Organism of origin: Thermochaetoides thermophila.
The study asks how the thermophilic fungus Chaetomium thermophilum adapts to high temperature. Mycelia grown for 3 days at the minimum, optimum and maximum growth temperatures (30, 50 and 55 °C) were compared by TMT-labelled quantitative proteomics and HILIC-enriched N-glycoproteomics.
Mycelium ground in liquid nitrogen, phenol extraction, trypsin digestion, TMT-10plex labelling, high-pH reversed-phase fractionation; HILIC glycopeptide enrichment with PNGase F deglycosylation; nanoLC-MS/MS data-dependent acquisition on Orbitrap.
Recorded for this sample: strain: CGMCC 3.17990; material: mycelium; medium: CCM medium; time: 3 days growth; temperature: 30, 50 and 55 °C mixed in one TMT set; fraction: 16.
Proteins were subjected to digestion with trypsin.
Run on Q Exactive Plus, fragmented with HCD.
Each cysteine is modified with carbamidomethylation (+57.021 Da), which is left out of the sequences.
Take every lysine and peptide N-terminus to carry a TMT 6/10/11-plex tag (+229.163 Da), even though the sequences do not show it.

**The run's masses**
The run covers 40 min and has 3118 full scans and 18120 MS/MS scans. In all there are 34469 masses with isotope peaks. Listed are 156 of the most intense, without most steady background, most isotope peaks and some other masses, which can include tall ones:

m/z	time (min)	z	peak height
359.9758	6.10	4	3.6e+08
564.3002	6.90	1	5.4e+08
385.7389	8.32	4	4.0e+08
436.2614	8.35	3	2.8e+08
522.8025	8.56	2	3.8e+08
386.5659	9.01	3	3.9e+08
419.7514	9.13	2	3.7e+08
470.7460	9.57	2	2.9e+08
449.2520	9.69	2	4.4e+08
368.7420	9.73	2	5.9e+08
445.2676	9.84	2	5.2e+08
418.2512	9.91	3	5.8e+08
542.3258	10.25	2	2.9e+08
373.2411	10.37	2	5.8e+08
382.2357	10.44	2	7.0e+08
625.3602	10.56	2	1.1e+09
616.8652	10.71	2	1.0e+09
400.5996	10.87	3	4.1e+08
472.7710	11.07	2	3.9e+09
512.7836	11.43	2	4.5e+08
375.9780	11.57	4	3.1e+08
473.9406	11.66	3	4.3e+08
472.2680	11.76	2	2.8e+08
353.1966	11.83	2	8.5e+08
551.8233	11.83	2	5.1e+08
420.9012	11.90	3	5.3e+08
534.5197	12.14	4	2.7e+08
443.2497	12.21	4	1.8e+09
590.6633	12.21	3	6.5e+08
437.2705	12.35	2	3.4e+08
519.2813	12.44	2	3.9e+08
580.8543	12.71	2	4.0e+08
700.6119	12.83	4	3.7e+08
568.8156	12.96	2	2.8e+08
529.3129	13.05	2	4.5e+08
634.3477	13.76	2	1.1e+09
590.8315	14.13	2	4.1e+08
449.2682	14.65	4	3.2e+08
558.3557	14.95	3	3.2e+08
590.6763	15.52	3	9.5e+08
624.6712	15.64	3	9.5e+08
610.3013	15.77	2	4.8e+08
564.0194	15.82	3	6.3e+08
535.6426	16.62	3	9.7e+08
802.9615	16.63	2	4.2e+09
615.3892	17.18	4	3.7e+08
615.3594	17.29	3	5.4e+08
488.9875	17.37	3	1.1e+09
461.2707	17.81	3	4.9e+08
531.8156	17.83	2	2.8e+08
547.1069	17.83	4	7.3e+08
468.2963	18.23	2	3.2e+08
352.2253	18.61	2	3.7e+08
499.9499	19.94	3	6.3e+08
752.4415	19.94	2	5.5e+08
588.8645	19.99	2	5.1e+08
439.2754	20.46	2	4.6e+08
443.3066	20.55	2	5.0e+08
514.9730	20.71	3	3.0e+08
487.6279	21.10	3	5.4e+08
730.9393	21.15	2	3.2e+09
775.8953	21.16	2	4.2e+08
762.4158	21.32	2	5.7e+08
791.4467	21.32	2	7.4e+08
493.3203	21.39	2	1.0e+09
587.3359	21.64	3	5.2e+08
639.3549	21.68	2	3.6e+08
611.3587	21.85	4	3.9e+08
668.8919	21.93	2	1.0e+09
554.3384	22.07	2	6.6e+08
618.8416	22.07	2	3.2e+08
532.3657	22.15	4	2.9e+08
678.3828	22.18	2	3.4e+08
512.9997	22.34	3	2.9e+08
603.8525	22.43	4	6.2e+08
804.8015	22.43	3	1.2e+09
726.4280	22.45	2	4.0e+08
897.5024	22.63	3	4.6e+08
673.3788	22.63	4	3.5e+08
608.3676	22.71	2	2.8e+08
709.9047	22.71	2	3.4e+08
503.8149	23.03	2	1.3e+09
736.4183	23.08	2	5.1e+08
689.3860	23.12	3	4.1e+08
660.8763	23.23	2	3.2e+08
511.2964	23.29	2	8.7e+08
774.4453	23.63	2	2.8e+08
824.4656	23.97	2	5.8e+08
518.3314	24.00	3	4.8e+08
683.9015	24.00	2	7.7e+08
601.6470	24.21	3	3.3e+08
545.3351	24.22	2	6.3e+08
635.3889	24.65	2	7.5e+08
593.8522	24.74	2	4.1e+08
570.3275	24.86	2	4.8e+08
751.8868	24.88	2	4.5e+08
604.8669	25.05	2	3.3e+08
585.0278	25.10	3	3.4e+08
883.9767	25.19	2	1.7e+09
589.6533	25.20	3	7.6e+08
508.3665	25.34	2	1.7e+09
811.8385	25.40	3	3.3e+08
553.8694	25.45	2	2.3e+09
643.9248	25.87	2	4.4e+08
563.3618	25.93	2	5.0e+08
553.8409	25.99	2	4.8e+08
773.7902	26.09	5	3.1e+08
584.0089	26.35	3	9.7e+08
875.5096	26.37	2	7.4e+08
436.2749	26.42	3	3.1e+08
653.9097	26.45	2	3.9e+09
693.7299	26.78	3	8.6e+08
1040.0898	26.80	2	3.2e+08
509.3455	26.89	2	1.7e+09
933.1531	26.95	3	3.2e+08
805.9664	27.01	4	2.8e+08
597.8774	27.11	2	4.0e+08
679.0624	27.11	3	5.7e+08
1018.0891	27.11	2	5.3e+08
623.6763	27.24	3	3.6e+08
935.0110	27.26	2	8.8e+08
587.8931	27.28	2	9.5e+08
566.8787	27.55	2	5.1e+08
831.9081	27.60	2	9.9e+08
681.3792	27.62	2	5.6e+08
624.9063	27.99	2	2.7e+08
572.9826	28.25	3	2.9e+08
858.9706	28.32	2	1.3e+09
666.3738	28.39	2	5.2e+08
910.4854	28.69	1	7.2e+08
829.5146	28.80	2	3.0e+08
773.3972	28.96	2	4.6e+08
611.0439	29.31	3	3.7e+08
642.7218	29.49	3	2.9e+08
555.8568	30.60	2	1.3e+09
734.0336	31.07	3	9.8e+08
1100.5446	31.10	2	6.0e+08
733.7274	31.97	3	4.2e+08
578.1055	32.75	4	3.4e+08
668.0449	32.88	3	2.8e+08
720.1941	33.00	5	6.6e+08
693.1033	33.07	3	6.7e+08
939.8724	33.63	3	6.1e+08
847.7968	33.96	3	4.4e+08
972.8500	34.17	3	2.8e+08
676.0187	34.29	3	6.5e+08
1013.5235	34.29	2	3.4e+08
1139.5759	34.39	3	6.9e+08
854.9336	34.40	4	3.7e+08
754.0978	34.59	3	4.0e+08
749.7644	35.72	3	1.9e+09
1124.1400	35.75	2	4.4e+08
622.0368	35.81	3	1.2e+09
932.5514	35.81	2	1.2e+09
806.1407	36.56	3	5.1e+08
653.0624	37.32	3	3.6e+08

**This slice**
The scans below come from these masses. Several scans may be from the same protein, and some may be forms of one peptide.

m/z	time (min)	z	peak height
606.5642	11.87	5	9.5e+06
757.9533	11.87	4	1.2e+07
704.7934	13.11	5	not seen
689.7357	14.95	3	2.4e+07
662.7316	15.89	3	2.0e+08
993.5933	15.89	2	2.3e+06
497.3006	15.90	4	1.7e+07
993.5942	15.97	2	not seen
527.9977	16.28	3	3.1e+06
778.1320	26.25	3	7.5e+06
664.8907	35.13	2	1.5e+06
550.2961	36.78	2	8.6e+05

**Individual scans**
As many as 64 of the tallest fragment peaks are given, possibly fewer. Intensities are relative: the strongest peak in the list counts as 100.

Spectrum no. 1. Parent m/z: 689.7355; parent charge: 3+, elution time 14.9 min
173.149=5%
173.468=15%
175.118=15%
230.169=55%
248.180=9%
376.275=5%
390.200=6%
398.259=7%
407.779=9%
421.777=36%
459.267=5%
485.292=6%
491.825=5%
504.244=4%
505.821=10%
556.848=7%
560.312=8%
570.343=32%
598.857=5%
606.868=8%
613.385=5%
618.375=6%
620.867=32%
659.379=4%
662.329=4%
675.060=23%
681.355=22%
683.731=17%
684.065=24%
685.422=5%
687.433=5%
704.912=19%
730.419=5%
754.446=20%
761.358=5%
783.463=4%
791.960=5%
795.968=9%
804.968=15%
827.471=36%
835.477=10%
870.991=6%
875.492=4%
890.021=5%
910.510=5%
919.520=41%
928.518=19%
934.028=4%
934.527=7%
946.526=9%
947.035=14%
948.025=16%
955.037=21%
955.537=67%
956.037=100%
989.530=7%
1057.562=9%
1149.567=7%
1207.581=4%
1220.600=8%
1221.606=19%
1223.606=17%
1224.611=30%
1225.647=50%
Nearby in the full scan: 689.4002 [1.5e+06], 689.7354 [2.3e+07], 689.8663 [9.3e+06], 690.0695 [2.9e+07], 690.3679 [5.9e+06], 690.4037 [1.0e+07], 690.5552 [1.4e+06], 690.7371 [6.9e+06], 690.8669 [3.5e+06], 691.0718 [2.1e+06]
Possible identities:
#1 PASKPAETPAVTLGNR (confidence 0.99)
Explained peaks: y1 at 175.12, whole tag at 230.17, b2 at 398.26, b4++ at 421.78, y4 at 459.27, b3 at 485.29, b6++ at 505.82, y5 at 560.31, b7++ at 570.34, internal ASKP at 613.39, b8++ at 620.87, y6 at 659.38, precursor-H2O+++ at 683.73, precursor-NH3+++ at 684.07, b10++ at 704.91, y7 at 730.42, b11++ at 754.45, y13++ at 791.96, b12-H2O++ at 795.97, b12++ at 804.97, y8 at 827.47, y14++ at 835.48, y15++ at 870.99, b14++ at 890.02, y9-H2O at 910.51, y9 at 928.52, b15++ at 947.04, y10 at 1057.56, y12 at 1225.65

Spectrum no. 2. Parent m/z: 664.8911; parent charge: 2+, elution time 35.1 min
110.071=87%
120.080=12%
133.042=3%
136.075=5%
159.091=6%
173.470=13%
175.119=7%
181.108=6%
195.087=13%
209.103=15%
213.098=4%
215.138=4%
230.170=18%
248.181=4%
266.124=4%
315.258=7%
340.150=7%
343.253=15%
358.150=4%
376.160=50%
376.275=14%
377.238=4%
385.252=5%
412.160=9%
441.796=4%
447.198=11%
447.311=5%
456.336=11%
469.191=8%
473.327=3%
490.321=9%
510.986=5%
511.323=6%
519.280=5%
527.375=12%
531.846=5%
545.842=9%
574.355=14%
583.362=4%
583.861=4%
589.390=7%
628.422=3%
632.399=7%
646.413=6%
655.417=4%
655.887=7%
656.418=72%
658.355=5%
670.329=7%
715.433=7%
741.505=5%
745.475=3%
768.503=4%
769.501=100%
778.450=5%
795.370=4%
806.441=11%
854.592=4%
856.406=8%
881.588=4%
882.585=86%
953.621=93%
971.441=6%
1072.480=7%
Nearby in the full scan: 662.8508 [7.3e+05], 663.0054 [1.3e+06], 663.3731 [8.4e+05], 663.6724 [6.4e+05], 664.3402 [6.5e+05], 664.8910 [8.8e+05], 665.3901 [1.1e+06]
Possible identities:
#1 ILAEILAHGY (confidence 0.99)
Explained peaks: imm(H) at 110.07, imm(Y) at 136.08, internal AH-CO at 181.11, internal HG at 195.09, internal AH at 209.10, whole tag at 230.17, internal AHG at 266.12, a1 at 315.26, b1 at 343.25, y3-H2O at 358.15, y3 at 376.16, y4 at 447.20, b2 at 456.34, b3 at 527.38, b8++ at 545.84, b9++ at 574.36, a4 at 628.42, precursor-H2O++ at 655.89, b4 at 656.42, a5 at 741.51, b5 at 769.50, a6 at 854.59, b6 at 882.59, b7 at 953.62

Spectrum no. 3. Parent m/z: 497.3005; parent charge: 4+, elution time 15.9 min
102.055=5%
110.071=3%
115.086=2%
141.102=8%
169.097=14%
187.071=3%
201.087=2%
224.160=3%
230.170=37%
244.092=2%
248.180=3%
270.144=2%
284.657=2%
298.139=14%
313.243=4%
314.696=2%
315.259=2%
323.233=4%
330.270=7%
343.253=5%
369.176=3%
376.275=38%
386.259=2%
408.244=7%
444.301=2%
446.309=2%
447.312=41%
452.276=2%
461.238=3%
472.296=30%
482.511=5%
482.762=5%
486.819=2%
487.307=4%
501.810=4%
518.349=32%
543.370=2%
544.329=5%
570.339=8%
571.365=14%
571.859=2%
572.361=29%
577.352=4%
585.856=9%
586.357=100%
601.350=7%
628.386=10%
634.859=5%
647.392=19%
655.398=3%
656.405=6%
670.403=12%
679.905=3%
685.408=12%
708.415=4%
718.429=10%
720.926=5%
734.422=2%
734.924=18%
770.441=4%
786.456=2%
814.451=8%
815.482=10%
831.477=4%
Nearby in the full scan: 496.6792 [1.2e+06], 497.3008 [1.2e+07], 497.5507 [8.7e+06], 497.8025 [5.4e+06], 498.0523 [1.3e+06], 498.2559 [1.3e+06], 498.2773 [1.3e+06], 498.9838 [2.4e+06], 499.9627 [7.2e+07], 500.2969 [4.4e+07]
Possible identities:
#1 LEVGGEKPAEAAK (confidence 0.99)
Explained peaks: imm(E) at 102.06, internal PA-CO at 141.10, internal PA at 169.10, internal GE at 187.07, internal AE at 201.09, y2++ at 224.16, whole tag at 230.17, internal GGE at 244.09, internal PAE at 298.14, a1 at 315.26, b1 at 343.25, internal PAEA at 369.18, y1 at 376.28, y6++ at 408.24, a2 at 444.30, y2 at 447.31, b2 at 472.30, internal EK at 487.31, y3 at 518.35, a3 at 543.37, internal GEK at 544.33, b3 at 571.37, b7-H2O++ at 577.35, b7++ at 586.36, internal GGEK at 601.35, b4 at 628.39, y4 at 647.39, internal EKPA at 655.40, b9++ at 670.40, y9++ at 679.91, b5 at 685.41, y10++ at 708.42, y5 at 718.43, b10++ at 734.92, b11++ at 770.44, a6 at 786.46, b6 at 814.45, y6 at 815.48

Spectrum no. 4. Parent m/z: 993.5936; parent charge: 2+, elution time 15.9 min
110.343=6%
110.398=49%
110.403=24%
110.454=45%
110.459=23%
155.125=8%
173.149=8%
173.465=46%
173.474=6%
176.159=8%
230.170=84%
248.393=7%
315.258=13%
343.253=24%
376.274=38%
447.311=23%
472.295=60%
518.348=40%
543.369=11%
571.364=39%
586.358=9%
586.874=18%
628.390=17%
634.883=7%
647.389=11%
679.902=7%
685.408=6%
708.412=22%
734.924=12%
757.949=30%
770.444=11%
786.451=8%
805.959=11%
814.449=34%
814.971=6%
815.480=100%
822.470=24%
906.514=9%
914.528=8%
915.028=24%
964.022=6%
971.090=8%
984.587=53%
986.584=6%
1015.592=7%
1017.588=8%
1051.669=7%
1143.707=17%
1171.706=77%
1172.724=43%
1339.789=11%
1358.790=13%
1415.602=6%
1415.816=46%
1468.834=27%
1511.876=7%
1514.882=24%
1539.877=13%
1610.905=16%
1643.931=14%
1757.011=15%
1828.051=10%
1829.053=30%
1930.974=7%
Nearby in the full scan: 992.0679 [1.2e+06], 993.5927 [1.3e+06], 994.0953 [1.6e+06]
The same neutral mass as scan 3, in a different charge state and at about the same time. Shared peaks include scan 3's b11++, y1, y2, y3, y4, y6, y9++ and y10++.
Possible identities:
#1 LEVGGEKPAEAAK (confidence 0.99)
Explained peaks: whole tag at 230.17, a1 at 315.26, b1 at 343.25, y1 at 376.27, y2 at 447.31, b2 at 472.30, y3 at 518.35, a3 at 543.37, b3 at 571.36, b7++ at 586.36, y7++ at 586.87, b4 at 628.39, b8++ at 634.88, y4 at 647.39, y9++ at 679.90, b5 at 685.41, y10++ at 708.41, b10++ at 734.92, y11++ at 757.95, b11++ at 770.44, a6 at 786.45, b12++ at 805.96, b6 at 814.45, y6 at 815.48, y12++ at 822.47, precursor-H2O++ at 984.59, a7 at 1143.71, b7 at 1171.71, y7 at 1172.72, b9 at 1339.79, y9 at 1358.79, y10 at 1415.82, b10 at 1468.83, a11 at 1511.88, y11 at 1514.88, b11 at 1539.88, b12 at 1610.91, y12 at 1643.93

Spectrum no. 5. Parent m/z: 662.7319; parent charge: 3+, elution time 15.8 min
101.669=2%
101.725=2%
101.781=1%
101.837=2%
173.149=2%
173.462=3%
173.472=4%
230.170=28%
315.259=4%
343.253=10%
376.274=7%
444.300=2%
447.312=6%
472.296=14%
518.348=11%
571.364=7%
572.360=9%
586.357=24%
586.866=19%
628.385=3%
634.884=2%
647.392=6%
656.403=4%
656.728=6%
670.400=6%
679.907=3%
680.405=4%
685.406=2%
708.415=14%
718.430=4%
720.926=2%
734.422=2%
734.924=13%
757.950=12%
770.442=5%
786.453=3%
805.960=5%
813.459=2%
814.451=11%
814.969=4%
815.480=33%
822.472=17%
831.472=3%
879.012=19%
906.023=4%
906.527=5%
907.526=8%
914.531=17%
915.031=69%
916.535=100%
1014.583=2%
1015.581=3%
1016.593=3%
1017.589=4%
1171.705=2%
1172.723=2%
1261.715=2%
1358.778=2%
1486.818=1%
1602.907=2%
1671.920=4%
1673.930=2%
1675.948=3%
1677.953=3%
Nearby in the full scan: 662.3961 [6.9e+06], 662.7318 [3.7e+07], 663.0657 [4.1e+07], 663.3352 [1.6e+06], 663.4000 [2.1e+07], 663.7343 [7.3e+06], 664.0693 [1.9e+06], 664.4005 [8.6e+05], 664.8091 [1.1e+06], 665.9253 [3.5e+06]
The same neutral mass as scan 3, in a different charge state and at about the same time. Shared peaks include scan 3's y1, y2, y3, y4, y5, y6, y9++ and y10++.
Possible identities:
#1 LEVGGEKPAEAAK (confidence 0.99)
Explained peaks: whole tag at 230.17, a1 at 315.26, b1 at 343.25, y1 at 376.27, a2 at 444.30, y2 at 447.31, b2 at 472.30, y3 at 518.35, b3 at 571.36, b7++ at 586.36, b4 at 628.39, b8++ at 634.88, y4 at 647.39, precursor-H2O+++ at 656.73, b9++ at 670.40, y9++ at 679.91, y9++ M+1 at 680.41, b5 at 685.41, y10++ at 708.42, y5 at 718.43, b10++ at 734.92, y11++ at 757.95, b11++ at 770.44, a6 at 786.45, b12++ at 805.96, y12-H2O++ at 813.46, b6 at 814.45, y6 at 815.48, y12++ at 822.47, b7 at 1171.71

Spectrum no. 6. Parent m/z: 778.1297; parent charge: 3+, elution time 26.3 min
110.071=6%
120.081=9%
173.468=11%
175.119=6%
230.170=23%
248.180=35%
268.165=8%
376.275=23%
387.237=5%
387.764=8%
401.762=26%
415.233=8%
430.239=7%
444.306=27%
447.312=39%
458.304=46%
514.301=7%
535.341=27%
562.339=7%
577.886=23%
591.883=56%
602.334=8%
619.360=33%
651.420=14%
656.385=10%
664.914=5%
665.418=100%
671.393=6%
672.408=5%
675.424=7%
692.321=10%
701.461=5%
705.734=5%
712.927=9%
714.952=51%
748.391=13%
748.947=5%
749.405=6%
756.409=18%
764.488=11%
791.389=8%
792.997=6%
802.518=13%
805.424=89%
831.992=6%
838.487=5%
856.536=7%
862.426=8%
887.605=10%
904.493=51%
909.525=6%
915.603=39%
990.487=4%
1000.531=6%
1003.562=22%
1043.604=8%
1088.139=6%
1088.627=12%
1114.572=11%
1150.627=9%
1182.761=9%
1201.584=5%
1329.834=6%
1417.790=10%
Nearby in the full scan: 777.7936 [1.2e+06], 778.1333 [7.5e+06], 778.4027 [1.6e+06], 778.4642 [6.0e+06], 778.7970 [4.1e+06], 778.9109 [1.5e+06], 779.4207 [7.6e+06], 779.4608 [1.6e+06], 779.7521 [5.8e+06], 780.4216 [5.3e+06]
Possible identities:
#1 KNTIPGLFVVGEGDAK (confidence 0.99)
Explained peaks: imm(F) at 120.08, whole tag at 230.17, internal IPG at 268.17, y1 at 376.28, b3++ at 401.76, internal PGLF at 415.23, y2 at 447.31, b4++ at 458.30, internal PGLFV at 514.30, b6++ at 535.34, y3 at 562.34, b7++ at 591.88, y4-NH3 at 602.33, y4 at 619.36, b8++ at 665.42, b9++ at 714.95, b10++ at 764.49, b11++ at 793.00, b3 at 802.52, y6 at 805.42, a4 at 887.61, y7 at 904.49, b4 at 915.60, y8 at 1003.56, y9 at 1150.63, b7 at 1182.76, b8 at 1329.83, y12 at 1417.79

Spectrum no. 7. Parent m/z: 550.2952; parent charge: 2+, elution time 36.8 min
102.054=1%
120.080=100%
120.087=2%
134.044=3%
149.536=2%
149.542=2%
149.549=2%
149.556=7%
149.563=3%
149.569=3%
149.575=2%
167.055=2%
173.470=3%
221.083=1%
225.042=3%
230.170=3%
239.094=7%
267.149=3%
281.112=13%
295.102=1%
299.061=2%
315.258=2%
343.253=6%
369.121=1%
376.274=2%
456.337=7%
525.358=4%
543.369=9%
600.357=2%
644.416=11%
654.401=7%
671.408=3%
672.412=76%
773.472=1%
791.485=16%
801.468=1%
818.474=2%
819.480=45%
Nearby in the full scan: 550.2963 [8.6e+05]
Possible identities: no peptide assigned

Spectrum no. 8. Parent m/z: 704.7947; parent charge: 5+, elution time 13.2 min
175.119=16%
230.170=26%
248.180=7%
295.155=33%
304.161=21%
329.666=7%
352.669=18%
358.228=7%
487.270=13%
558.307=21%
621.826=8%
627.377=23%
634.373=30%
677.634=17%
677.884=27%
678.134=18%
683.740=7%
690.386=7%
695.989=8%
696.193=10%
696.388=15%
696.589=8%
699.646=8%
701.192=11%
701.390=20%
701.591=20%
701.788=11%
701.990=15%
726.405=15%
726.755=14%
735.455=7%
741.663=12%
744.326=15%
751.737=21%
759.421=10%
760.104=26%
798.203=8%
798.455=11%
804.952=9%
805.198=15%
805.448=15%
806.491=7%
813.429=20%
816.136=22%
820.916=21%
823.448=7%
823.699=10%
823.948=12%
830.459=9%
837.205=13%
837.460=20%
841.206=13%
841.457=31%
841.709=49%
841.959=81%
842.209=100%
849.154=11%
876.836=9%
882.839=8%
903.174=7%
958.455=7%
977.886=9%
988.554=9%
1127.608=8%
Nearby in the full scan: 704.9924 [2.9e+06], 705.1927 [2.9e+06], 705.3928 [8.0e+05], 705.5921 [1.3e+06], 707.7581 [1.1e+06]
Possible identities:
#1 QEAPASPKPASKPAETPAVTLGN(deam)REER (confidence 0.95)
Explained peaks: y1 at 175.12, whole tag at 230.17, y4++ at 295.16, y2 at 304.16, y5++ at 352.67, b1 at 358.23, b2 at 487.27, b3 at 558.31, y11++ at 621.83, b12+++ at 627.38, b8++ at 634.37, precursor-H2O^5 at 701.19, precursor-NH3^5 at 701.39, precursor-NH3^5 M+1 at 701.59, precursor-NH3^5 M+2 at 701.79, precursor-NH3^5 M+3 at 701.99, y6-NH3 at 744.33, y19+++ at 751.74, b16+++ at 760.10, b6 at 813.43, b18+++ at 816.14, y15++ at 820.92, b19+++ at 849.15, b20+++ at 882.84, y21+++ at 903.17, y8-NH3 at 958.46, b23+++ at 977.89

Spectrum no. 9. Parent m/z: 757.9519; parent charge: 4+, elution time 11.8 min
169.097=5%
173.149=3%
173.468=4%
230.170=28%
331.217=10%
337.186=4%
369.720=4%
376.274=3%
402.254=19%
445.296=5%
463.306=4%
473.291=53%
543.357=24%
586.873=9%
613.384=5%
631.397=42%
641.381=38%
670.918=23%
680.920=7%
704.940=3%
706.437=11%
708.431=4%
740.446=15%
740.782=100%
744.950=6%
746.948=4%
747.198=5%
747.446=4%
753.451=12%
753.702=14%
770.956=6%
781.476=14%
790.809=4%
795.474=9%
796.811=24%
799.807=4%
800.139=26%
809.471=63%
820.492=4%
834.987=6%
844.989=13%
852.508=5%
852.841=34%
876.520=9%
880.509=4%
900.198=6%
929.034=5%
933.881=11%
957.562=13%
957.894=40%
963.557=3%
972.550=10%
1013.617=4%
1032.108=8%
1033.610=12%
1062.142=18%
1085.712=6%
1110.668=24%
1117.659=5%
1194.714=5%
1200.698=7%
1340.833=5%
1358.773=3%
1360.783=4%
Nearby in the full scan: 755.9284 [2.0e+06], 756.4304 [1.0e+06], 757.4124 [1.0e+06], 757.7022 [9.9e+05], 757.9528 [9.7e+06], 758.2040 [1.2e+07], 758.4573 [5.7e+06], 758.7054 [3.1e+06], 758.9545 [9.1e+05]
Possible identities:
#1 TAAPAPAPPKQEAPASPKPASK (confidence 0.99)
Explained peaks: internal AP at 169.10, whole tag at 230.17, b1 at 331.22, internal APAP at 337.19, y1 at 376.27, b2 at 402.25, a3 at 445.30, y2 at 463.31, b3 at 473.29, y6++ at 543.36, y7++ at 586.87, y4-H2O at 613.38, y4 at 631.40, b5 at 641.38, y9++ at 670.92, b10++ at 680.92, y10++ at 706.44, y14+++ at 708.43, y15+++ at 740.78, b11++ at 744.95, precursor-H2O++++ at 753.45, precursor-NH3++++ at 753.70, y11++ at 770.96, a7 at 781.48, y17+++ at 796.81, b18+++ at 800.14, b7 at 809.47, y18+++ at 820.49, y12++ at 834.99, b13++ at 844.99, y19+++ at 852.84, y20+++ at 876.52, internal PPKQEA at 880.51, y21+++ at 900.20, b15++ at 929.03, b16++ at 972.55, y13++ at 1013.62, y14++ at 1062.14, y6 at 1085.71, y15++ at 1110.67, y17++ at 1194.71, y9 at 1340.83

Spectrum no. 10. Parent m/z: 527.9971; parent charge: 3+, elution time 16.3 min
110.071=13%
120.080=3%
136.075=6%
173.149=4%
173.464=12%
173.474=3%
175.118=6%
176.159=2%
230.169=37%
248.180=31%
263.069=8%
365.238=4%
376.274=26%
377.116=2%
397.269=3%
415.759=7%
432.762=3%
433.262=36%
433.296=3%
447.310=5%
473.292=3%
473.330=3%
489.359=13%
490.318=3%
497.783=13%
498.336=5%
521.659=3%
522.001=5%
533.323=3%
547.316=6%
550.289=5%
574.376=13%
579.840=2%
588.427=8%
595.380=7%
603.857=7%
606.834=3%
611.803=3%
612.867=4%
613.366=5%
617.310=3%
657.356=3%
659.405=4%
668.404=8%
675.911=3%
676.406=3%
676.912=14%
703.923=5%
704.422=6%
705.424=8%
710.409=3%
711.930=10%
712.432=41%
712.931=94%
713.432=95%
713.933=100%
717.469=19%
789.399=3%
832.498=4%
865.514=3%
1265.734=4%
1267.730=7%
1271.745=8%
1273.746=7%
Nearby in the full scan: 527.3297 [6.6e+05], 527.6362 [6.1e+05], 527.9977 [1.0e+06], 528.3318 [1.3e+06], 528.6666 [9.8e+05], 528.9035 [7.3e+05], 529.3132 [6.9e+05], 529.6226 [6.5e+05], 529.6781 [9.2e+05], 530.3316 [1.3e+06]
Possible identities:
#1 YKDEVLK (confidence 0.99)
Explained peaks: imm(Y) at 136.08, whole tag at 230.17, a1 at 365.24, y1 at 376.27, b3++ at 433.26, y2 at 489.36, b4++ at 497.78, b5++ at 547.32, y3 at 588.43, y6++ at 595.38, b6++ at 603.86, y4 at 717.47, y5 at 832.50, b3 at 865.51

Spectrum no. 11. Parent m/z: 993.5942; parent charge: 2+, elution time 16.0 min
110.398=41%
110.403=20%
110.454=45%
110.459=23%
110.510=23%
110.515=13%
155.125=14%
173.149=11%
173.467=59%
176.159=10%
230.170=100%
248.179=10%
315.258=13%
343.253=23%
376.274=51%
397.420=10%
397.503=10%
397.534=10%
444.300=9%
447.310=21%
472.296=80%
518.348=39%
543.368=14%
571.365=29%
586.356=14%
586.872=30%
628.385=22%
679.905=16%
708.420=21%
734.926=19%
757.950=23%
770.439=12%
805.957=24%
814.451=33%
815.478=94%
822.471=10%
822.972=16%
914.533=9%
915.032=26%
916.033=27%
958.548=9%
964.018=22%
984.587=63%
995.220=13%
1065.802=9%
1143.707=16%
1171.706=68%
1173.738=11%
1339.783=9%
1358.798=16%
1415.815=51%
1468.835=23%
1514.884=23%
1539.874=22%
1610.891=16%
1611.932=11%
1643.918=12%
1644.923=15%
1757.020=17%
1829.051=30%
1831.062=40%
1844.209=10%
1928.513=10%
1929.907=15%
Same neutral mass as scan 5, in a different charge state and at about the same time. Shared peaks include that scan's y1, y2, y3, y6, y9++, y10++, y11++ and y12++.
Possible identities:
#1 LEVGGEKPAEAAK (confidence 0.99)
Explained peaks: whole tag at 230.17, a1 at 315.26, b1 at 343.25, y1 at 376.27, a2 at 444.30, y2 at 447.31, b2 at 472.30, y3 at 518.35, a3 at 543.37, b3 at 571.37, b7++ at 586.36, y7++ at 586.87, b4 at 628.39, y9++ at 679.91, y10++ at 708.42, b10++ at 734.93, y11++ at 757.95, b11++ at 770.44, b12++ at 805.96, b6 at 814.45, y6 at 815.48, y12++ at 822.47, y12++ M+1 at 822.97, precursor-H2O++ at 984.59, a7 at 1143.71, b7 at 1171.71, b9 at 1339.78, y9 at 1358.80, y10 at 1415.82, b10 at 1468.84, y11 at 1514.88, b11 at 1539.87, y12 at 1643.92, y12 M+1 at 1644.92

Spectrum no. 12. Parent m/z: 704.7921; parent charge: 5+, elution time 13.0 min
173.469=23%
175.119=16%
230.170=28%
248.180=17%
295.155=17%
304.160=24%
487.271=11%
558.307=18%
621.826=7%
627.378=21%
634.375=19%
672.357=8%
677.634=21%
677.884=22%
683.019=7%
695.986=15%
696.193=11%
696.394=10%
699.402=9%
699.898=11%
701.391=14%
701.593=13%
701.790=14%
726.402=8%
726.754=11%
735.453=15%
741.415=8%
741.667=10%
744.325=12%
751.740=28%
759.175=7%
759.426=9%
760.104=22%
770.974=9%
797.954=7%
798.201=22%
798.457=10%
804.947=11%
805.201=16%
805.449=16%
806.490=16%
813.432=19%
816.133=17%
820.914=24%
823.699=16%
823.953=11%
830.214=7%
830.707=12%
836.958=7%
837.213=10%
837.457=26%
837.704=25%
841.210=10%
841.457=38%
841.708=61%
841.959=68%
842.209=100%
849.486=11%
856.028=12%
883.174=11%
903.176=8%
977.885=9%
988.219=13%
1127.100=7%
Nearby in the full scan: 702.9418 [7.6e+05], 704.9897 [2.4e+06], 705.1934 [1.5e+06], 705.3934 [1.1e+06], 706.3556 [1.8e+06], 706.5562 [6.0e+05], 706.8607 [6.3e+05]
The same precursor as scan 8 and at about the same time. Shared peaks include that scan's b23+++, y1, y2, y4++, y11++, y15++, y19+++ and y21+++.
Possible identities:
#1 QEAPASPKPASKPAETPAVTLGN(deam)REER (confidence 0.85)
Explained peaks: y1 at 175.12, whole tag at 230.17, y4++ at 295.16, y2 at 304.16, b2 at 487.27, b3 at 558.31, y11++ at 621.83, b12+++ at 627.38, b8++ at 634.38, y12++ at 672.36, precursor-NH3^5 at 701.39, precursor-NH3^5 M+1 at 701.59, precursor-NH3^5 M+2 at 701.79, b5 at 726.40, y6-NH3 at 744.33, y19+++ at 751.74, b16+++ at 760.10, b6 at 813.43, b18+++ at 816.13, y15++ at 820.91, y21+++ at 903.18, b23+++ at 977.89, y24+++ at 988.22, y19++ at 1127.10

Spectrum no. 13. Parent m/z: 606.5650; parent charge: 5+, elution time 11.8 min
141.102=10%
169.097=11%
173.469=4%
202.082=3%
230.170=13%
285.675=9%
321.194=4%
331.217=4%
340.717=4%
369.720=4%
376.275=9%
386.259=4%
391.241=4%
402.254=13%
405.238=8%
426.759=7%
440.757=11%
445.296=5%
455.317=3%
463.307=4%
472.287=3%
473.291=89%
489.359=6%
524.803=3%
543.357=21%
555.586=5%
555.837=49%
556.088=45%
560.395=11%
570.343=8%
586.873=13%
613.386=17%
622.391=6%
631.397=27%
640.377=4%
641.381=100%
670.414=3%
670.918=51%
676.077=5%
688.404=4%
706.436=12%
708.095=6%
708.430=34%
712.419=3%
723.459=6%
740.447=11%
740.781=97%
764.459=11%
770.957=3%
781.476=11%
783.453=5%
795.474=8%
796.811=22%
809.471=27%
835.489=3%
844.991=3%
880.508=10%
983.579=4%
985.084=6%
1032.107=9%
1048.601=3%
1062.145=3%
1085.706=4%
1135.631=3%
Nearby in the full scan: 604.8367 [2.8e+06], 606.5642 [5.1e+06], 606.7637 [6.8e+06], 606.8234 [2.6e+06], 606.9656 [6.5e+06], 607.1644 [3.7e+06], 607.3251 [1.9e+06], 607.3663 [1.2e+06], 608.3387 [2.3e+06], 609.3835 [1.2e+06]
Same neutral mass as scan 9, at another charge and at about the same time. Recurring here: scan 9's y7++, y9++, y10++, y11++, y14++, y14+++, y15+++ and y17+++.
Possible identities:
#1 TAAPAPAPPKQEAPASPKPASK (confidence 0.99)
Explained peaks: internal AP-CO at 141.10, internal AP at 169.10, whole tag at 230.17, b1 at 331.22, y1 at 376.28, b2 at 402.25, a3 at 445.30, internal PK at 455.32, y2 at 463.31, b3 at 473.29, y6++ at 543.36, b4 at 570.34, y7++ at 586.87, y4-H2O at 613.39, y8++ at 622.39, y4 at 631.40, b5 at 641.38, y9++ at 670.92, y13+++ at 676.08, y10++ at 706.44, y14+++ at 708.43, internal PKQE at 712.42, y15+++ at 740.78, y16+++ at 764.46, y11++ at 770.96, a7 at 781.48, internal PKQEA at 783.45, y17+++ at 796.81, b7 at 809.47, b13++ at 844.99, internal PPKQEA at 880.51, y14++ at 1062.15, y6 at 1085.71

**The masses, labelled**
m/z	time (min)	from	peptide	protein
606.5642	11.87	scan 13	TAAPAPAPPKQEAPASPKPASK	dihydrolipoyllysine-residue succinyltransferase (G0SAX9)
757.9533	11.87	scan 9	TAAPAPAPPKQEAPASPKPASK	dihydrolipoyllysine-residue succinyltransferase (G0SAX9)
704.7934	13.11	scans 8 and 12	QEAPASPKPASKPAETPAVTLGN(deam)REER	dihydrolipoyllysine-residue succinyltransferase (G0SAX9)
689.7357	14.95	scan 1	PASKPAETPAVTLGNR	dihydrolipoyllysine-residue succinyltransferase (G0SAX9)
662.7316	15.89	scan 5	LEVGGEKPAEAAK	dihydrolipoyllysine-residue succinyltransferase (G0SAX9)
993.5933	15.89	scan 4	LEVGGEKPAEAAK	dihydrolipoyllysine-residue succinyltransferase (G0SAX9)
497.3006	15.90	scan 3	LEVGGEKPAEAAK	dihydrolipoyllysine-residue succinyltransferase (G0SAX9)
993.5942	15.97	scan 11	LEVGGEKPAEAAK	dihydrolipoyllysine-residue succinyltransferase (G0SAX9)
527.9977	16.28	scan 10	YKDEVLK	dihydrolipoyllysine-residue succinyltransferase (G0SAX9)
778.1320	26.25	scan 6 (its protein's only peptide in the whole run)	KNTIPGLFVVGEGDAK	AB hydrolase-1 domain-containing protein (G0RYS6) (rests on one peptide)
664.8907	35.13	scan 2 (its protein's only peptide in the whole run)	ILAEILAHGY	RNA recognition motif-containing protein (G0S940) (rests on one peptide)
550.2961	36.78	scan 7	unlabelled	-

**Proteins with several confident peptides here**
- Scans 1, 3, 4, 5, 8, 9, 10, 11, 12 and 13: 5 peptides of dihydrolipoyllysine-residue succinyltransferase (CTHT_0048180, G0SAX9, Chaetomium thermophilum). These scans cover residues 114-126, 154-190 and 233-239 of its 420 residues.